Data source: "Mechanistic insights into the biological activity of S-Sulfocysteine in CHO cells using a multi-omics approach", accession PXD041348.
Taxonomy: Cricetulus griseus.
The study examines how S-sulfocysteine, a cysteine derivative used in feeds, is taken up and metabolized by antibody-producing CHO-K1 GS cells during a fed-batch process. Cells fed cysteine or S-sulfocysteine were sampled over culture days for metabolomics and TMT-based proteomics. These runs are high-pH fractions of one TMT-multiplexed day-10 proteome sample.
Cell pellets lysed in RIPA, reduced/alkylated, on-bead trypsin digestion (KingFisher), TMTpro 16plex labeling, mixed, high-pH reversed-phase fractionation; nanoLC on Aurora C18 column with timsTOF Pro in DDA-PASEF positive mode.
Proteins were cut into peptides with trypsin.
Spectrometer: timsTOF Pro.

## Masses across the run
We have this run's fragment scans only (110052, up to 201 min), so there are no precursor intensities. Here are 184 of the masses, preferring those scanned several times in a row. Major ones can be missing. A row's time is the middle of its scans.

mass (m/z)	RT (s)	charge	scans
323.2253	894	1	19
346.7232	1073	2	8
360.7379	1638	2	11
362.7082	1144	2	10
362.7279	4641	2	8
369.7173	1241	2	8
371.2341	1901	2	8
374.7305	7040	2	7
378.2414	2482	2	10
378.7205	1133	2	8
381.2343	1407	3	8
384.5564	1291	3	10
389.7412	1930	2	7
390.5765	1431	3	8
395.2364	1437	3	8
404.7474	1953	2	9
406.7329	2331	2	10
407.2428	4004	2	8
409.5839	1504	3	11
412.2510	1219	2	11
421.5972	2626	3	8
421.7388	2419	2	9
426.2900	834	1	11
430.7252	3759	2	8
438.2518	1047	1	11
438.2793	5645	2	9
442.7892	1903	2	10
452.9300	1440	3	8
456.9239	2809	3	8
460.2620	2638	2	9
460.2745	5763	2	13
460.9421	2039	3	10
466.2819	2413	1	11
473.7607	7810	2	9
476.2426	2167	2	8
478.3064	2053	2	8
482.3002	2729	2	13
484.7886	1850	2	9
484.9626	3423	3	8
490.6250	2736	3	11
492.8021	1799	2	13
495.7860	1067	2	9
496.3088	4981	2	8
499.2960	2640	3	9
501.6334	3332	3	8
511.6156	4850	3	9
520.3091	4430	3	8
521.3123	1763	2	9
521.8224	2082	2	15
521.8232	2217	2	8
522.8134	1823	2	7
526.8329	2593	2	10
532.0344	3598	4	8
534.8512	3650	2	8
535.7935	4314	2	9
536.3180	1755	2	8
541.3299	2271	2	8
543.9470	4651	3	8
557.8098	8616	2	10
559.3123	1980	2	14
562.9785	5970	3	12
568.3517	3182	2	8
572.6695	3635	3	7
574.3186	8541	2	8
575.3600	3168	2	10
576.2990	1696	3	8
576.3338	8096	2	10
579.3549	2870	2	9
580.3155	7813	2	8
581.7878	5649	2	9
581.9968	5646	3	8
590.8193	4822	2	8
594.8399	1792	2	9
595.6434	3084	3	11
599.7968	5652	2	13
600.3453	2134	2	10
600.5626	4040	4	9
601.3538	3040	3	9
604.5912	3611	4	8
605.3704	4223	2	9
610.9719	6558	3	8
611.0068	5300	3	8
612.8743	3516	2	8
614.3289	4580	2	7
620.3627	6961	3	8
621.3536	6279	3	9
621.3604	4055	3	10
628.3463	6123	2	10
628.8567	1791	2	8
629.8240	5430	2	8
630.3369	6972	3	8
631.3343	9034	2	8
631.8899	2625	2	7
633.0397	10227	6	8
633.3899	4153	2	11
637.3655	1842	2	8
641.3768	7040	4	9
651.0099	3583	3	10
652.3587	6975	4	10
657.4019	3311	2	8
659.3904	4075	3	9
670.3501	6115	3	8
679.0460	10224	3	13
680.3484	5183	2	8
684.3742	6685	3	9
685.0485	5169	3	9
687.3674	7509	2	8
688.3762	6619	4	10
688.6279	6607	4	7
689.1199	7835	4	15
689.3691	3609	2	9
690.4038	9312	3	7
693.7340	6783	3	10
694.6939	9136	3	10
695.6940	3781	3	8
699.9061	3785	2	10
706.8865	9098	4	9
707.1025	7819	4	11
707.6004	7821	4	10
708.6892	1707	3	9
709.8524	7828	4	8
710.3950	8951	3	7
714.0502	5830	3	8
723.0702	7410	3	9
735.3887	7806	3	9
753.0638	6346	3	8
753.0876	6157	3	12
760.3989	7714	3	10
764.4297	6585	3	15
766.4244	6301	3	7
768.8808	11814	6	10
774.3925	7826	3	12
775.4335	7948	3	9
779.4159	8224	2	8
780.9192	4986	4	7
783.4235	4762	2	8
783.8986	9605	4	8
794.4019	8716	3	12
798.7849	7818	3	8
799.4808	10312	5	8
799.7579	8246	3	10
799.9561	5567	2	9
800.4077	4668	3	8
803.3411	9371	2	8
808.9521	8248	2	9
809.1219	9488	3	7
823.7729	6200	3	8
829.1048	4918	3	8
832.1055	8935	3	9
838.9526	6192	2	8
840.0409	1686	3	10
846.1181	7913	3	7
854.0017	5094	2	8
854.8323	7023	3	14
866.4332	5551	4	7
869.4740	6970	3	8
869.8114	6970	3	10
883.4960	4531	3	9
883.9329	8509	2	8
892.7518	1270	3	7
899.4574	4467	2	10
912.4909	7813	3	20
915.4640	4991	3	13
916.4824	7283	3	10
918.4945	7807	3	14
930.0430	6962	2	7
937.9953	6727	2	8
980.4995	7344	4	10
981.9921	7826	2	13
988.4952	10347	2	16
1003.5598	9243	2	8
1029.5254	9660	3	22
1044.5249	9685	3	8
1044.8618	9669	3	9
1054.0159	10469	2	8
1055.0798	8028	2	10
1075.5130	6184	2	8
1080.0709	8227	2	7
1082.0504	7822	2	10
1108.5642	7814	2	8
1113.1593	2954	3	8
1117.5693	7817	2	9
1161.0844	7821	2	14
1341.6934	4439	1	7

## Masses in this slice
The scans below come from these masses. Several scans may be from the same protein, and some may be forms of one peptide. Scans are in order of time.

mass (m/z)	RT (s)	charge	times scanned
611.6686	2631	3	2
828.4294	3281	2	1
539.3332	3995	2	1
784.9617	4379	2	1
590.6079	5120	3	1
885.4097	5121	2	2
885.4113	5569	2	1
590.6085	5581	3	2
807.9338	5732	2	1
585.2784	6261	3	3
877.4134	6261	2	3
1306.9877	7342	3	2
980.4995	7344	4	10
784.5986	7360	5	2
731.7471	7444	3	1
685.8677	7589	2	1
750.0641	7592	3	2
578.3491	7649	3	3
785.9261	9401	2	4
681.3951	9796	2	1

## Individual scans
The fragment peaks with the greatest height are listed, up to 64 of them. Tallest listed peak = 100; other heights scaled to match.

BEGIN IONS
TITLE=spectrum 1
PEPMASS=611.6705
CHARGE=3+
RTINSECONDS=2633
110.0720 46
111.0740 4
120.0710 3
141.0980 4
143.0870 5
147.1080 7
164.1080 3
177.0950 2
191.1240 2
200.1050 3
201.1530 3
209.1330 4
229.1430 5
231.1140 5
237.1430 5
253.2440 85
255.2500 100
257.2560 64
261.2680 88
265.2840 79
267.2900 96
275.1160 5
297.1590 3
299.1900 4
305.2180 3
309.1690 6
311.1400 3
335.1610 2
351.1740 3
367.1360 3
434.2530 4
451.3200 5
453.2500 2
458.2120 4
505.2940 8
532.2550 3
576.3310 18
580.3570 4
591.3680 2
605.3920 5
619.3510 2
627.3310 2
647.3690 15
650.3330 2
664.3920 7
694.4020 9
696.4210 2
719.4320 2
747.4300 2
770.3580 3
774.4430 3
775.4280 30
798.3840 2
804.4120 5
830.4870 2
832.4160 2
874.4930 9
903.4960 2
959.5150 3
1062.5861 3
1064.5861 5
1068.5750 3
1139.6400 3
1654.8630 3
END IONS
Fragment ions:
y1+ +K[TMTpro]	451.3200
y2+ +E	580.3570
y3+ +N	694.4020
y5+ +HQ	959.5150
b1+ +[TMTpro]-E	434.2530
b2+ +A	505.2940
b3+ +A	576.3310
b4+ +A	647.3690
b5+ +Q	775.4280
b6+ +V	874.4930
b9++ +HQN	627.3310
a5+	747.4300
immonium H	110.0720
immonium H isotope	111.0740
Candidate sequences:
  [TMTpro]-EAAAQVHQNEK[TMTpro] (0.90)
Source protein: Centrosomal protein of 170 kDa (I79_005983, G3H6L8)

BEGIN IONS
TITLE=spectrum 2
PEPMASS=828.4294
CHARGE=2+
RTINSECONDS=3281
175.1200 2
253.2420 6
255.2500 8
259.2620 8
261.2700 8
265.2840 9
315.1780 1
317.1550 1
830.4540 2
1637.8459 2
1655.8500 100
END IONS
Fragment ions:
y1+ +R	175.1200
parent+	1655.8500
Candidate sequences:
  [TMTpro]-STSSAASLASQGER (0.60)
Source protein: Centrosomal protein of 170 kDa (I79_005983, G3H6L8), if the peptide is right

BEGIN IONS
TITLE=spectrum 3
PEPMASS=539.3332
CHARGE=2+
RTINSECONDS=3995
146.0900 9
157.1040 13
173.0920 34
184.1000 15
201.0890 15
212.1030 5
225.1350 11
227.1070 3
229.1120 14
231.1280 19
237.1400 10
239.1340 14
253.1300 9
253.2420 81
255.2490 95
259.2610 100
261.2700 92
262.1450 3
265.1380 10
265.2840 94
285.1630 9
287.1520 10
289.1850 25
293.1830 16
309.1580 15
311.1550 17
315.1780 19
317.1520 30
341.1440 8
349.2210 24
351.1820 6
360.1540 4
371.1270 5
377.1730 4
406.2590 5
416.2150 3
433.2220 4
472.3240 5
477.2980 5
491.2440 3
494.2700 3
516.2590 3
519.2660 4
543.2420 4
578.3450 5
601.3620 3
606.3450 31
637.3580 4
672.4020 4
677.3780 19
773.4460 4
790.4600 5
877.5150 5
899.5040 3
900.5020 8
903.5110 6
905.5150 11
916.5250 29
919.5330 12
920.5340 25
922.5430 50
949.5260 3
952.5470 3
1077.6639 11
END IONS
Fragment ions:
y4+	472.3240
y5+ +E	601.3620
y6+ +A	672.4020
b1+ +[TMTpro]-T	406.2590
b2+ +A	477.2980
b3+ +E	606.3450
b4+ +A	677.3780
b5+ +I	790.4600
a3+	578.3450
Candidate sequences:
  [TMTpro]-TAEAIIR (0.85)
Source protein: Centrosomal protein of 170 kDa (I79_005983, G3H6L8)

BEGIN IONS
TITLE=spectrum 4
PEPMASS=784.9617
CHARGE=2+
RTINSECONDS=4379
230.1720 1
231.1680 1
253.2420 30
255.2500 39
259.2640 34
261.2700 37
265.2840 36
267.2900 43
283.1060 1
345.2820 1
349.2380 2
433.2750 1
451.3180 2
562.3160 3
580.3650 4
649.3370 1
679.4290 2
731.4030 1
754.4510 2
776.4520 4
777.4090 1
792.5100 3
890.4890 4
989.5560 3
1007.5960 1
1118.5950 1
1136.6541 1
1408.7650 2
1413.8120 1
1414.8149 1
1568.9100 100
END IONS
Fragment ions:
y1+ +K[TMTpro]	451.3180
y2+ +E	580.3650
y3+ +V	679.4290
y4+ +L	792.5100
y6+ +SQ	1007.5960
y7+ +E	1136.6541
b1+ +[TMTpro]-Q	433.2750
b2+ +E	562.3160
b3+ +S	649.3370
b4+ +Q	777.4090
b5+ +L	890.4890
b6+ +V	989.5560
b7+ +E	1118.5950
parent-NH3++	776.4520
parent+	1568.9100
Candidate sequences:
  [TMTpro]-QESQLVEK[TMTpro] (0.90)
Source protein: Centrosomal protein of 170 kDa (I79_005983, G3H6L8)

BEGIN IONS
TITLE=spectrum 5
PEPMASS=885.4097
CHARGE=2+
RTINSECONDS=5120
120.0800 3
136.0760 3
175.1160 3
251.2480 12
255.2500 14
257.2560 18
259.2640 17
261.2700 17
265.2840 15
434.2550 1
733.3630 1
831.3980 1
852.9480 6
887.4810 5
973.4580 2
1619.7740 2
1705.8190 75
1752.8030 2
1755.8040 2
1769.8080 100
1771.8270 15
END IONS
Fragment ions:
y1+ +R	175.1160
y6+	831.3980
y8+ +AA	973.4580
b1+ +[TMTpro]-E	434.2550
parent+	1769.8080
immonium F	120.0800
immonium Y	136.0760
Candidate sequences:
  [TMTpro]-EM[Oxidation]TDAAMFYTNR (0.90)
Source protein: Adenylyl cyclase-associated protein (Cap1, G3HN88)

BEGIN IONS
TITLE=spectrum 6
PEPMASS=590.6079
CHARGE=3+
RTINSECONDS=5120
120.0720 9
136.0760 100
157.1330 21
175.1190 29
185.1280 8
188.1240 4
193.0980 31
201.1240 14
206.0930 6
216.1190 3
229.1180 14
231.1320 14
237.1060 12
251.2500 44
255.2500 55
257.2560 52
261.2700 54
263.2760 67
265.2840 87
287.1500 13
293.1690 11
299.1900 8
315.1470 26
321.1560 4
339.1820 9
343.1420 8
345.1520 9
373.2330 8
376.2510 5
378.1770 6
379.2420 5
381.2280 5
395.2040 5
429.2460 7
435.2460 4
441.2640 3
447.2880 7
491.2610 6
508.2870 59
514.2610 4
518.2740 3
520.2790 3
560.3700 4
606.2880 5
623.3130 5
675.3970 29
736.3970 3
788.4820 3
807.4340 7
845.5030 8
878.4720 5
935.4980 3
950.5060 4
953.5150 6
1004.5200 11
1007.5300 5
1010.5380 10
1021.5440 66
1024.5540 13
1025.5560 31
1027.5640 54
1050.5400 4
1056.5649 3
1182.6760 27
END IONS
Fragment ions:
y1+ +R	175.1190
immonium Y	136.0760
Candidate sequences:
  [TMTpro]-EMTDAAM[Oxidation]FYTNR (0.45)
  [TMTpro]-EM[Oxidation]TDAAMFYTNR (0.15)
Positional isomers that this scan does not fully resolve.
Source protein: Adenylyl cyclase-associated protein (Cap1, G3HN88), if the peptide is right

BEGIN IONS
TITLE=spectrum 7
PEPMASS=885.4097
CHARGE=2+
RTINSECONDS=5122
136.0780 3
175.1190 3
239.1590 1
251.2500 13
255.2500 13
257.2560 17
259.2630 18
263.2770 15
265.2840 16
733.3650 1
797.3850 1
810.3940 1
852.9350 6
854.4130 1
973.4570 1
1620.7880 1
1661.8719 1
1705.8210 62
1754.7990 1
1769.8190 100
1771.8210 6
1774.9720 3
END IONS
Fragment ions:
y1+ +R	175.1190
y8+	973.4570
b4-CH4SO+	733.3650
parent+	1769.8190
immonium Y	136.0780
Candidate sequences:
  [TMTpro]-EM[Oxidation]TDAAMFYTNR (0.60)
Source protein: Adenylyl cyclase-associated protein (Cap1, G3HN88), if the peptide is right

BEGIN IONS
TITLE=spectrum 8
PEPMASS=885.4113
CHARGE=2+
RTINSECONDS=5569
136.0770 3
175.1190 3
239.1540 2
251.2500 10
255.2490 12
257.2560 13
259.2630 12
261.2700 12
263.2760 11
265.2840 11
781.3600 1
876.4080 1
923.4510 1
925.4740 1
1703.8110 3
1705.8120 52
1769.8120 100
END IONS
Fragment ions:
y1+ +R	175.1190
b4+	781.3600
b6+ +AA	923.4510
parent-H2O++	876.4080
parent+	1769.8120
immonium Y	136.0770
Candidate sequences:
  [TMTpro]-EMTDAAM[Oxidation]FYTNR (0.90)
Source protein: Adenylyl cyclase-associated protein (Cap1, G3HN88)

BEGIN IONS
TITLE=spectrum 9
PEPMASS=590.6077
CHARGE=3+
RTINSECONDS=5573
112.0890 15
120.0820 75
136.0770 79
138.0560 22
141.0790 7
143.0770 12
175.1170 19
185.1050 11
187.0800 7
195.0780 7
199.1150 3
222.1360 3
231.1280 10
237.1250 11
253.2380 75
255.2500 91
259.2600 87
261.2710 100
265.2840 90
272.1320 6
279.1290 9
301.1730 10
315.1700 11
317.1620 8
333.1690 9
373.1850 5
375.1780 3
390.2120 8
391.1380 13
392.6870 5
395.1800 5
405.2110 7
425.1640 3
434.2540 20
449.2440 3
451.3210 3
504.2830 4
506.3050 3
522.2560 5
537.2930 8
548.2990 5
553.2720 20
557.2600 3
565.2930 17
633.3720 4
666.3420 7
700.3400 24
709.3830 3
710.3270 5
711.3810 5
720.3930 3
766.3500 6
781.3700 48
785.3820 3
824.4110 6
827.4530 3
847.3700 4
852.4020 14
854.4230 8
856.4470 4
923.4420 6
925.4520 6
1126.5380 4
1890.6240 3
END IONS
Same neutral mass as scan 8, at another charge and at about the same time. The peaks in common include scan 8's b4+, b6+ and y1+.
Fragment ions:
y1+ +R	175.1170
y3+ +TN	390.2120
y4+ +Y	553.2720
y5+ +F	700.3400
y6+ +M[Oxidation]	847.3700
b1+ +[TMTpro]-E	434.2540
b2+ +M	565.2930
b3+ +T	666.3420
b4+ +D	781.3700
b5+ +A	852.4020
b6+ +A	923.4420
y2-NH3+	272.1320
y3-NH3+	373.1850
y8-CH4SO+	925.4520
a2+	537.2930
a5+	824.4110
immonium F	120.0820
immonium Y	136.0770
Candidate sequences:
  [TMTpro]-EMTDAAM[Oxidation]FYTNR (0.99)
Source protein: Adenylyl cyclase-associated protein (Cap1, G3HN88)

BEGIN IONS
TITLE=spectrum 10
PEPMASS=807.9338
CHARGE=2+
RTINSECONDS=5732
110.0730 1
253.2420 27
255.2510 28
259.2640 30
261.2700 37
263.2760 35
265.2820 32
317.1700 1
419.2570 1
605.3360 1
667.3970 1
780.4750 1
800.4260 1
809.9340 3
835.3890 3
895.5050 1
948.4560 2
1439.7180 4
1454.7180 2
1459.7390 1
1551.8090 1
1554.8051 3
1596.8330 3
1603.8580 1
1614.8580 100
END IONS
Fragment ions:
y3+ +ESK[TMTpro]	667.3970
y4+ +I	780.4750
y5+ +D	895.5050
b1+ +[TMTpro]-N	419.2570
b2+ +W	605.3360
b4+ +DD	835.3890
parent+	1614.8580
Candidate sequences:
  [TMTpro]-NWDDIESK[TMTpro] (0.90)
Source protein: Centrosomal protein of 170 kDa (I79_005983, G3H6L8)

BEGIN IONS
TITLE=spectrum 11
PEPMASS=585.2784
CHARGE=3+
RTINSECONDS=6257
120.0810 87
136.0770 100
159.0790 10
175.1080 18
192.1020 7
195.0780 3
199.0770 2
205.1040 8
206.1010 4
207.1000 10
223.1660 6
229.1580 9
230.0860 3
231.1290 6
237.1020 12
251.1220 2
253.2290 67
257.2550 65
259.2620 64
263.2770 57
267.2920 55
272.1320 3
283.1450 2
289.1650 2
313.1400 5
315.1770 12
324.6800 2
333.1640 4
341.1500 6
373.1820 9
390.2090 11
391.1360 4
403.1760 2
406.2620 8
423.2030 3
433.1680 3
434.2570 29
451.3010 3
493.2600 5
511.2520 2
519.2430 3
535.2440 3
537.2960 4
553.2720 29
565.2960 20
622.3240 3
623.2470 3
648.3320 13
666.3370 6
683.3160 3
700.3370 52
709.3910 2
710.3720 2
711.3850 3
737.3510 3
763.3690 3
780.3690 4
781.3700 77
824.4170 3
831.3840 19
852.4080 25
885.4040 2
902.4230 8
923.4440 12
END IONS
Against scan 9, this peptide measures about 15.99 Da lighter. Recurring here: scan 9's b1+, b2+, b4+, b5+, b6+, y3+, y4+ and y5+. Shifted by that mass: scan 9's y6+ to 831.3840.
Fragment ions:
y2+ +NR	289.1650
y3+ +T	390.2090
y4+ +Y	553.2720
y5+ +F	700.3370
y6+ +M	831.3840
y7+ +A	902.4230
b1+ +[TMTpro]-E	434.2570
b2+ +M	565.2960
b4+ +TD	781.3700
b5+ +A	852.4080
b6+ +A	923.4440
y2-NH3+	272.1320
y3-NH3+	373.1820
y5-NH3+	683.3160
b3-H2O+	648.3320
a1+	406.2620
a2+	537.2960
a5+	824.4170
immonium F	120.0810
immonium Y	136.0770
Candidate sequences:
  [TMTpro]-EMTDAAMFYTNR (0.99)
Source protein: Adenylyl cyclase-associated protein (Cap1, G3HN88)

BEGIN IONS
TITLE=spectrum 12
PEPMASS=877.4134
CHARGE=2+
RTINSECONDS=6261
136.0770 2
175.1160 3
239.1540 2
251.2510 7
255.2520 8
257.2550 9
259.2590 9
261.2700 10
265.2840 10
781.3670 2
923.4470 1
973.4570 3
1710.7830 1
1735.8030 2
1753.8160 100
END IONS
Against scan 9, the neutral mass is about 15.99 Da lighter. Shared peaks include that scan's b4+, b6+ and y1+.
Fragment ions:
y1+ +R	175.1160
y8+	973.4570
b4+	781.3670
b6+ +AA	923.4470
parent+	1753.8160
immonium Y	136.0770
Candidate sequences:
  [TMTpro]-EMTDAAMFYTNR (0.90)
Source protein: Adenylyl cyclase-associated protein (Cap1, G3HN88)

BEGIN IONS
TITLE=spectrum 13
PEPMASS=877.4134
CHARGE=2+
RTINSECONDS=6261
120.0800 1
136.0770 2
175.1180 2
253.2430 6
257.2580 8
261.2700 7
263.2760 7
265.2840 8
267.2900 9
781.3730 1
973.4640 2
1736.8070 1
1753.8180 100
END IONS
Same precursor as scan 12 and at about the same time. Recurring here: scan 12's b4+, y1+ and y8+.
Fragment ions:
y1+ +R	175.1180
y8+	973.4640
b4+	781.3730
parent+	1753.8180
immonium F	120.0800
immonium Y	136.0770
Candidate sequences:
  [TMTpro]-EMTDAAMFYTNR (0.60)
Source protein: Adenylyl cyclase-associated protein (Cap1, G3HN88), if the peptide is right

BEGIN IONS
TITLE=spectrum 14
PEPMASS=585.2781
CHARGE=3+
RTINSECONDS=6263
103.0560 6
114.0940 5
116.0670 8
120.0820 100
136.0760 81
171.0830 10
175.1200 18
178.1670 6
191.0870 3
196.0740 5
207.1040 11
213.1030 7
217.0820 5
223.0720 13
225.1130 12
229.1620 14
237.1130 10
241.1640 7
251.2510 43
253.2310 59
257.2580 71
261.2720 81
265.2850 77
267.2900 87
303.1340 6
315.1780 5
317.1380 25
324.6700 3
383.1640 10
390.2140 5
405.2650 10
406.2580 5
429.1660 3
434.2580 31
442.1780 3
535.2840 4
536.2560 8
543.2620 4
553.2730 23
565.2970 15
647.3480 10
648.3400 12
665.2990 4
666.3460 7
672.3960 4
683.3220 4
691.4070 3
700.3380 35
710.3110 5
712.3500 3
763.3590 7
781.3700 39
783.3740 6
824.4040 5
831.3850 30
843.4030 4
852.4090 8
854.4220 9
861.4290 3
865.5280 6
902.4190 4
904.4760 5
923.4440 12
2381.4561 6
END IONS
Same neutral mass as scan 12, in a different charge state and at about the same time. The peaks in common include scan 12's b4+, b6+ and y1+.
Fragment ions:
y1+ +R	175.1200
y3+ +TN	390.2140
y4+ +Y	553.2730
y5+ +F	700.3380
y6+ +M	831.3850
y7+ +A	902.4190
b1+ +[TMTpro]-E	434.2580
b2+ +M	565.2970
b3+ +T	666.3460
b4+ +D	781.3700
b5+ +A	852.4090
b6+ +A	923.4440
y5-NH3+	683.3220
b3-H2O+	648.3400
b4-H2O+	763.3590
a1+	406.2580
internal-MFY	442.1780
immonium F	120.0820
immonium Y	136.0760
Candidate sequences:
  [TMTpro]-EMTDAAMFYTNR (0.99)
Source protein: Adenylyl cyclase-associated protein (Cap1, G3HN88)

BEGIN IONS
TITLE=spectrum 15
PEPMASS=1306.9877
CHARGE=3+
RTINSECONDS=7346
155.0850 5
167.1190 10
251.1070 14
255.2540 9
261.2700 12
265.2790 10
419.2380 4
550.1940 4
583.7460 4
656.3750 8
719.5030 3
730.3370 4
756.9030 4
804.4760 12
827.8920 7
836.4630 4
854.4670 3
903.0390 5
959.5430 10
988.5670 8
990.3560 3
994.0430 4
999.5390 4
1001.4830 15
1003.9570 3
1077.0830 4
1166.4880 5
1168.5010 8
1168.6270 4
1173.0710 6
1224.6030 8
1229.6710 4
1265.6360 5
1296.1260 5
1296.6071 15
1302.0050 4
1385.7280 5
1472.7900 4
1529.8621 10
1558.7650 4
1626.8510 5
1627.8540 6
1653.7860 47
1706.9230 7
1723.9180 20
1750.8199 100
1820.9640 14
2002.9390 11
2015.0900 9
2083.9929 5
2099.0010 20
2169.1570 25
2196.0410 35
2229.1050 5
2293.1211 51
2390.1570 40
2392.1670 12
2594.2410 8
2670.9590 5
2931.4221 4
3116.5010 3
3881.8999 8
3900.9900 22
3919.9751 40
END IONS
Fragment ions:
y12+	1166.4880
y12++	583.7460
y15++ +PPV	730.3370
y17+ +PP	1653.7860
y18+ +P	1750.8199
y21++ +PPG	1001.4830
y22+ +P	2099.0010
y23+ +P	2196.0410
y24+ +P	2293.1211
y25+ +P	2390.1570
y28++ +GSG	1296.1260
y32+	2931.4221
b5+	804.4760
b7+ +PS	988.5670
b10+ +GPS	1229.6710
b13+ +VGS	1472.7900
b15+ +GP	1626.8510
b16+ +P	1723.9180
b17+ +P	1820.9640
b19+ +PP	2015.0900
b21+ +PG	2169.1570
b15+ isotope	1627.8540
Candidate sequences:
  [TMTpro]-ELSGLPSGPSVGSGPPPPPPGPPPPPVPTSSGSDDSASR (0.90)
Source protein: Adenylyl cyclase-associated protein (Cap1, G3HN88)

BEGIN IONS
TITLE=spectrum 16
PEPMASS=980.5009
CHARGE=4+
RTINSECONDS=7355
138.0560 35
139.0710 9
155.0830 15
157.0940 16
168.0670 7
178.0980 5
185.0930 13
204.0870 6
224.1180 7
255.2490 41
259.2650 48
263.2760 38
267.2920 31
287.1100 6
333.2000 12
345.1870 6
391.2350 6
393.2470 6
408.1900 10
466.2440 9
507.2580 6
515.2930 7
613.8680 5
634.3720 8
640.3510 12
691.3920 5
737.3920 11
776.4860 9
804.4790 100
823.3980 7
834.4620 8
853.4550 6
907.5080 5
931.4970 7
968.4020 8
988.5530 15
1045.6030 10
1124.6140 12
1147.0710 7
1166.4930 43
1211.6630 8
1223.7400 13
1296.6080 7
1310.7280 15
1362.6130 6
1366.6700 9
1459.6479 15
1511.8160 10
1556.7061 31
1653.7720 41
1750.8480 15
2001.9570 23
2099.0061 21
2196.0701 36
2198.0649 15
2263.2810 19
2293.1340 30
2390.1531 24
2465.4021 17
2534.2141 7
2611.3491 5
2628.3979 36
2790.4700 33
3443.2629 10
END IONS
The same neutral mass as scan 15, in a different charge state and at about the same time. Shared peaks include that scan's b7+, y12+, y17+, y18+, y22+, y23+, y24+ and y25+.
Fragment ions:
y10+	968.4020
y12+ +PT	1166.4930
y14+ +PV	1362.6130
y15+ +P	1459.6479
y16+ +P	1556.7061
y17+ +P	1653.7720
y18+ +P	1750.8480
y21+ +PPG	2001.9570
y22+ +P	2099.0061
y23+ +P	2196.0701
y24+ +P	2293.1340
y24++	1147.0710
y25+ +P	2390.1531
y27+ +SG	2534.2141
b3+ +[TMTpro]-ELS	634.3720
b4+ +G	691.3920
b5+ +L	804.4790
b7+ +PS	988.5530
b8+ +G	1045.6030
b9-H2O+	1124.6140
b10-H2O+	1211.6630
b11-H2O+	1310.7280
b14-H2O+	1511.8160
a5+	776.4860
internal-GP	155.0830
internal-PS	185.0930
internal-PPPV	391.2350
Candidate sequences:
  [TMTpro]-ELSGLPSGPSVGSGPPPPPPGPPPPPVPTSSGSDDSASR (0.90)
Source protein: Adenylyl cyclase-associated protein (Cap1, G3HN88)

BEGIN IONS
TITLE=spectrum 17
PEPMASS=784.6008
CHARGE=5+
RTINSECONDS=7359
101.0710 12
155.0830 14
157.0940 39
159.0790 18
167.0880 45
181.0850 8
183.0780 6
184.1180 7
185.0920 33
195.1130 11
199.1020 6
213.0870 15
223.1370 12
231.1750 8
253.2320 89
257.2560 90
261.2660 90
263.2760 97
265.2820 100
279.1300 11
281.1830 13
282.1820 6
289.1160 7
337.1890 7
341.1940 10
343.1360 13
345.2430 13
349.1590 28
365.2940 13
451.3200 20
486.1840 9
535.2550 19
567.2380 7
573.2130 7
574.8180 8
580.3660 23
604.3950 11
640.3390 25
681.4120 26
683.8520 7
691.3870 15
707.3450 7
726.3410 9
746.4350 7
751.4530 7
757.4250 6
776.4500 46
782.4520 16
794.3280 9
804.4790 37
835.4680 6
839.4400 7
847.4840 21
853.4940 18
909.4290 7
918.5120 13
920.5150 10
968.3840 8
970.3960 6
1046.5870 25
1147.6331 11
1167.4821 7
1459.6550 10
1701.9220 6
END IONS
The same neutral mass as scan 16, in a different charge state and at about the same time. Shared peaks include that scan's b4+, b5+, y10+ and y15+.
Fragment ions:
y5+	535.2550
y8+ +GSD	794.3280
y10+ +SS	968.3840
y15+	1459.6550
b4+	691.3870
b5+ +L	804.4790
Candidate sequences:
  [TMTpro]-ELSGLPSGPSVGSGPPPPPPGPPPPPVPTSSGSDDSASR (0.60)
Source protein: Adenylyl cyclase-associated protein (Cap1, G3HN88), if the peptide is right

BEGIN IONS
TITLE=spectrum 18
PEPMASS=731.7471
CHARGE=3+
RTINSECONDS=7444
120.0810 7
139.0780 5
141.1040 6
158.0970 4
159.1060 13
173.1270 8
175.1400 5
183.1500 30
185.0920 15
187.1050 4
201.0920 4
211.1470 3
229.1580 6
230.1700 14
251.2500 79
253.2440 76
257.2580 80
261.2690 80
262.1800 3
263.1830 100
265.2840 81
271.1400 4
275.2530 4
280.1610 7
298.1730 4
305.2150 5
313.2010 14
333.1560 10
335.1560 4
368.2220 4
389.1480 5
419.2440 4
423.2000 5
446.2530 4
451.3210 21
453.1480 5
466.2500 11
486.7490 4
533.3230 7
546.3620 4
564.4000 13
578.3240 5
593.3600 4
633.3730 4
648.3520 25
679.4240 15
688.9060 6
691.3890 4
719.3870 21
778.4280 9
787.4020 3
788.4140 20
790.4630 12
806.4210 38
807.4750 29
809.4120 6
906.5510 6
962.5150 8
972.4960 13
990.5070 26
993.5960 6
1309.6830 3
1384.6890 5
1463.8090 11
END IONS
Fragment ions:
y1+ +K[TMTpro]	451.3210
y2+ +L	564.4000
y3+ +D	679.4240
y4+ +Q	807.4750
y5+ +V	906.5510
y6+ +S	993.5960
b2+ +[TMTpro]-DI	533.3230
b3+ +D	648.3520
b4+ +A	719.3870
b5+ +S	806.4210
b7+ +PS	990.5070
y4-NH3+	790.4630
y8-H2O++	593.3600
b5-H2O+	788.4140
b7-H2O+	972.4960
a4+	691.3890
a5+	778.4280
internal-SPL	298.1730
cleaved tag	305.2150
Candidate sequences:
  [TMTpro]-DIDASPSPLSVQDLK[TMTpro] (0.99)
Source protein: SURP and G-patch domain-containing protein 1 (Sugp1, A0A8C2MSA0)

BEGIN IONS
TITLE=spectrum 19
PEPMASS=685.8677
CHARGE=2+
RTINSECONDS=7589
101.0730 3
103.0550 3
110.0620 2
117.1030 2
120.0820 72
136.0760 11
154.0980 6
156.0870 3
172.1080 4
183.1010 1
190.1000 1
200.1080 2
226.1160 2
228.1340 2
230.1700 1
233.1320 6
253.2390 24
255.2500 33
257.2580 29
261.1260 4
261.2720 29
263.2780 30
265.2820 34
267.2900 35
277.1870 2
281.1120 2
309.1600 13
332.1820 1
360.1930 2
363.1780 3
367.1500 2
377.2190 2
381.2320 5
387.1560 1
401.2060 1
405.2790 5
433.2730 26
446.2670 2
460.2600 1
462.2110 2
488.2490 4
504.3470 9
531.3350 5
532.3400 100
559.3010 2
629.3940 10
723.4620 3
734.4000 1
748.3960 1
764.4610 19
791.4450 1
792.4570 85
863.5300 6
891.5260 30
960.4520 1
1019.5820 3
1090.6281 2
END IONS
Fragment ions:
y2+ +FD	281.1120
b2+ +[TMTpro]-GA	433.2730
b3+ +V	532.3400
b4+ +P	629.3940
b5+ +Y	792.4570
b6+ +V	891.5260
b7+ +Q	1019.5820
b8+ +A	1090.6281
a2+	405.2790
a3+	504.3470
a5+	764.4610
a6+	863.5300
internal-VQ	228.1340
internal-VPY	360.1930
internal-PYVQ	488.2490
immonium F	120.0820
immonium Y	136.0760
Candidate sequences:
  [TMTpro]-GAVPYVQAFD (0.99)
Source protein: Adenylyl cyclase-associated protein (Cap1, G3HN88)

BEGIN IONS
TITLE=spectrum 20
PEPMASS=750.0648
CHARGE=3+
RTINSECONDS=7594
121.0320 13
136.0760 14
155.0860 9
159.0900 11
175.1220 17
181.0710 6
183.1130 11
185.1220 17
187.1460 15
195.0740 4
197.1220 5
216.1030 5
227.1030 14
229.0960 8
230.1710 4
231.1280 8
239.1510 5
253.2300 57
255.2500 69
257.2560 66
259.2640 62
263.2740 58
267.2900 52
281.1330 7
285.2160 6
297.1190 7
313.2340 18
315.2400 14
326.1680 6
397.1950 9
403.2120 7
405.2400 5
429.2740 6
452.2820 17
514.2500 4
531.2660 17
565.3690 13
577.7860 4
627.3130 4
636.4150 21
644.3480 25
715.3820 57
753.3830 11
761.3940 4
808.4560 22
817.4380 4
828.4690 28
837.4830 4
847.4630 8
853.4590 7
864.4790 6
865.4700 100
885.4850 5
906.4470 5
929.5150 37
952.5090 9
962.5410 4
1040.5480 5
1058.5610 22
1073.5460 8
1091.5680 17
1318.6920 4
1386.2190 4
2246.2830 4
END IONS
Fragment ions:
y1+ +R	175.1220
y3+ +NN	403.2120
y4+ +Q	531.2660
y5+ +L	644.3480
y6+ +A	715.3820
y7+ +I	828.4690
y8+ +T	929.5150
y9+ +E	1058.5610
b1+ +[TMTpro]-F	452.2820
b2+ +I	565.3690
b3+ +A	636.4150
b5+ +DG	808.4560
b6+ +G	865.4700
b7+ +P	962.5410
b8+ +E	1091.5680
y5-NH3+	627.3130
y9-H2O+	1040.5480
b6-H2O+	847.4630
b8-H2O+	1073.5460
a6+	837.4830
Candidate sequences:
  [TMTpro]-FIADGGPEVETIALQNNR (0.99)
Source protein: SURP and G-patch domain-containing protein 1 (Sugp1, A0A8C2MSA0)

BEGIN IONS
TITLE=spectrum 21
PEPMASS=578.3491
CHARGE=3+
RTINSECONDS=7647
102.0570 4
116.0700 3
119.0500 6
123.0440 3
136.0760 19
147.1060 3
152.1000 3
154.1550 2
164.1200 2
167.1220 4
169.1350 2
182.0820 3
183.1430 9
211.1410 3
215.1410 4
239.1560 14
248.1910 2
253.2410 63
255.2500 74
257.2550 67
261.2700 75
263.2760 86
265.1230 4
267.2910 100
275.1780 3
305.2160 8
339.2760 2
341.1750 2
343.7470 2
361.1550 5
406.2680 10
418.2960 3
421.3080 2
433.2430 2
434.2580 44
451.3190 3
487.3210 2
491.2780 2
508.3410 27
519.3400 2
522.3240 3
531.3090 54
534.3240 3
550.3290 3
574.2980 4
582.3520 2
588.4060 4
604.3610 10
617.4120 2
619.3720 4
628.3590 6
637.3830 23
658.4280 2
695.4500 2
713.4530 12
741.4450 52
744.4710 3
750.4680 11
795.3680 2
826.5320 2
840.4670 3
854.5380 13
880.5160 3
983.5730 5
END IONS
Fragment ions:
y1+ +K[TMTpro]	451.3190
y2+ +G	508.3410
y3+ +E	637.3830
y4+ +L	750.4680
b1+ +[TMTpro]-E	434.2580
b2+ +P	531.3090
b3+ +P	628.3590
b4+ +L	741.4450
b5+ +L	854.5380
b6+ +E	983.5730
y3-H2O+	619.3720
a4+	713.4530
a5+	826.5320
cleaved tag	305.2160
Candidate sequences:
  [TMTpro]-EPPLLELEGK[TMTpro] (0.99)
Source protein: Adenylyl cyclase-associated protein (Cap1, G3HN88)

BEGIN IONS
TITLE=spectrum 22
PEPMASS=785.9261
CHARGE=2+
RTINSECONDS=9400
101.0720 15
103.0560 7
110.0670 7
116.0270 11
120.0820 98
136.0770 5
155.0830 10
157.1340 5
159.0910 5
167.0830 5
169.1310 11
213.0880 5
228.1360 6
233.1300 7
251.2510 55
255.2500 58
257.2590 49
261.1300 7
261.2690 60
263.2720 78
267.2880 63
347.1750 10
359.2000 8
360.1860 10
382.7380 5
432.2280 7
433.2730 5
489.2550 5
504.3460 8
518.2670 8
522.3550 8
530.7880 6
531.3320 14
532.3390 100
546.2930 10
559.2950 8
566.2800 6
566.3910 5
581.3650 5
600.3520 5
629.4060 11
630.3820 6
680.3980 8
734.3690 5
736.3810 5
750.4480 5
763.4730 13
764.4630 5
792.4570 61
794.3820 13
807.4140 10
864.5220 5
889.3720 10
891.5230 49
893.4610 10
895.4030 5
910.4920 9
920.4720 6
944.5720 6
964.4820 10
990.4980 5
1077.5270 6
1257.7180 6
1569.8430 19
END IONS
Fragment ions: -
Candidate sequences: unassigned

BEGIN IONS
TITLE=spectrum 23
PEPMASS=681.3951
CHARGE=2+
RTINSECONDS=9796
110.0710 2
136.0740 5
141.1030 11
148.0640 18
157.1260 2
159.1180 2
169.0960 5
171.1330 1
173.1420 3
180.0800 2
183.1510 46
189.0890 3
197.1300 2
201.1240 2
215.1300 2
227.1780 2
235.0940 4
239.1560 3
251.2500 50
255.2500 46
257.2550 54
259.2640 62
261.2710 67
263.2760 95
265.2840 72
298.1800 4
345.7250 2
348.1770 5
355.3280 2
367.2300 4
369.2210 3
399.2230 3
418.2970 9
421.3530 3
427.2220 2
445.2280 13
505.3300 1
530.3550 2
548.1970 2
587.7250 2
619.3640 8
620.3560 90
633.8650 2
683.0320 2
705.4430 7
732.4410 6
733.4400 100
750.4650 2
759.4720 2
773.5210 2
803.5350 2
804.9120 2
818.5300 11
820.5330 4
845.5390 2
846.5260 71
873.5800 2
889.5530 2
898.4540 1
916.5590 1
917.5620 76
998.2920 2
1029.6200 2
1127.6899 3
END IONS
Fragment ions:
y2+ +SE	235.0940
y3+ +I	348.1770
y4+ +P	445.2280
b1+ +[TMTpro]-L	418.2970
b2+ +S	505.3300
b3+ +D	620.3560
b4+ +L	733.4400
b5+ +L	846.5260
b6+ +A	917.5620
b8+ +PI	1127.6899
y4-H2O+	427.2220
a4+	705.4430
a5+	818.5300
Candidate sequences:
  [TMTpro]-LSDLLAPISE (0.99)
Source protein: Adenylyl cyclase-associated protein (Cap1, G3HN88)

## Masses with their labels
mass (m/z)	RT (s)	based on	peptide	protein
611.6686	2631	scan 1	[TMTpro]-EAAAQVHQNEK[TMTpro]	Centrosomal protein of 170 kDa (G3H6L8)
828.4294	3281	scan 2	[TMTpro]-STSSAASLASQGER (uncertain)	Centrosomal protein of 170 kDa (G3H6L8), if the peptide is right
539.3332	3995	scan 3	[TMTpro]-TAEAIIR	Centrosomal protein of 170 kDa (G3H6L8)
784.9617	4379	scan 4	[TMTpro]-QESQLVEK[TMTpro]	Centrosomal protein of 170 kDa (G3H6L8)
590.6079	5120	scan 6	[TMTpro]-EMTDAAM[Oxidation]FYTNR (only a guess)	Cap1, if the peptide is right
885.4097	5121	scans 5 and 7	[TMTpro]-EM[Oxidation]TDAAMFYTNR	Cap1
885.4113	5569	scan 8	[TMTpro]-EMTDAAM[Oxidation]FYTNR	Cap1
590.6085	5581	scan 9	[TMTpro]-EMTDAAM[Oxidation]FYTNR	Cap1
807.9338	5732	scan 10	[TMTpro]-NWDDIESK[TMTpro]	Centrosomal protein of 170 kDa (G3H6L8)
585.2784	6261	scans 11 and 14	[TMTpro]-EMTDAAMFYTNR	Cap1
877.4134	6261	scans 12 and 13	[TMTpro]-EMTDAAMFYTNR	Cap1
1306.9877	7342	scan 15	[TMTpro]-ELSGLPSGPSVGSGPPPPPPGPPPPPVPTSSGSDDSASR	Cap1
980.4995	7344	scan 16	[TMTpro]-ELSGLPSGPSVGSGPPPPPPGPPPPPVPTSSGSDDSASR	Cap1
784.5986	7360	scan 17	[TMTpro]-ELSGLPSGPSVGSGPPPPPPGPPPPPVPTSSGSDDSASR (uncertain)	Cap1, if the peptide is right
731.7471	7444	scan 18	[TMTpro]-DIDASPSPLSVQDLK[TMTpro]	Sugp1
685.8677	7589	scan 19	[TMTpro]-GAVPYVQAFD	Cap1
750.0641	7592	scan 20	[TMTpro]-FIADGGPEVETIALQNNR	Sugp1
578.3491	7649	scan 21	[TMTpro]-EPPLLELEGK[TMTpro]	Cap1
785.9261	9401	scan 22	unknown	-
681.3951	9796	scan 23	[TMTpro]-LSDLLAPISE	Cap1

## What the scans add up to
- Scans 1, 3, 4 and 10: 4 peptides of Centrosomal protein of 170 kDa (I79_005983, G3H6L8). These scans cover residues 738-748, 839-846, 1234-1240 and 1503-1510 of its 1638 residues. Scan 2 may belong here too.
- Scans 5, 8, 9, 11, 12, 14, 15, 16, 19, 21 and 23: 5 peptides of Adenylyl cyclase-associated protein (Cap1, G3HN88). These scans cover residues 38-47, 100-109, 155-166, 215-253 and 317-326 of its 474 residues. Scans 6, 7, 13 and 17 may belong here too.
- Scans 18 and 20: 2 peptides of SURP and G-patch domain-containing protein 1 (Sugp1, A0A8C2MSA0). These scans cover residues 271-288 and 405-419 of its 645 residues.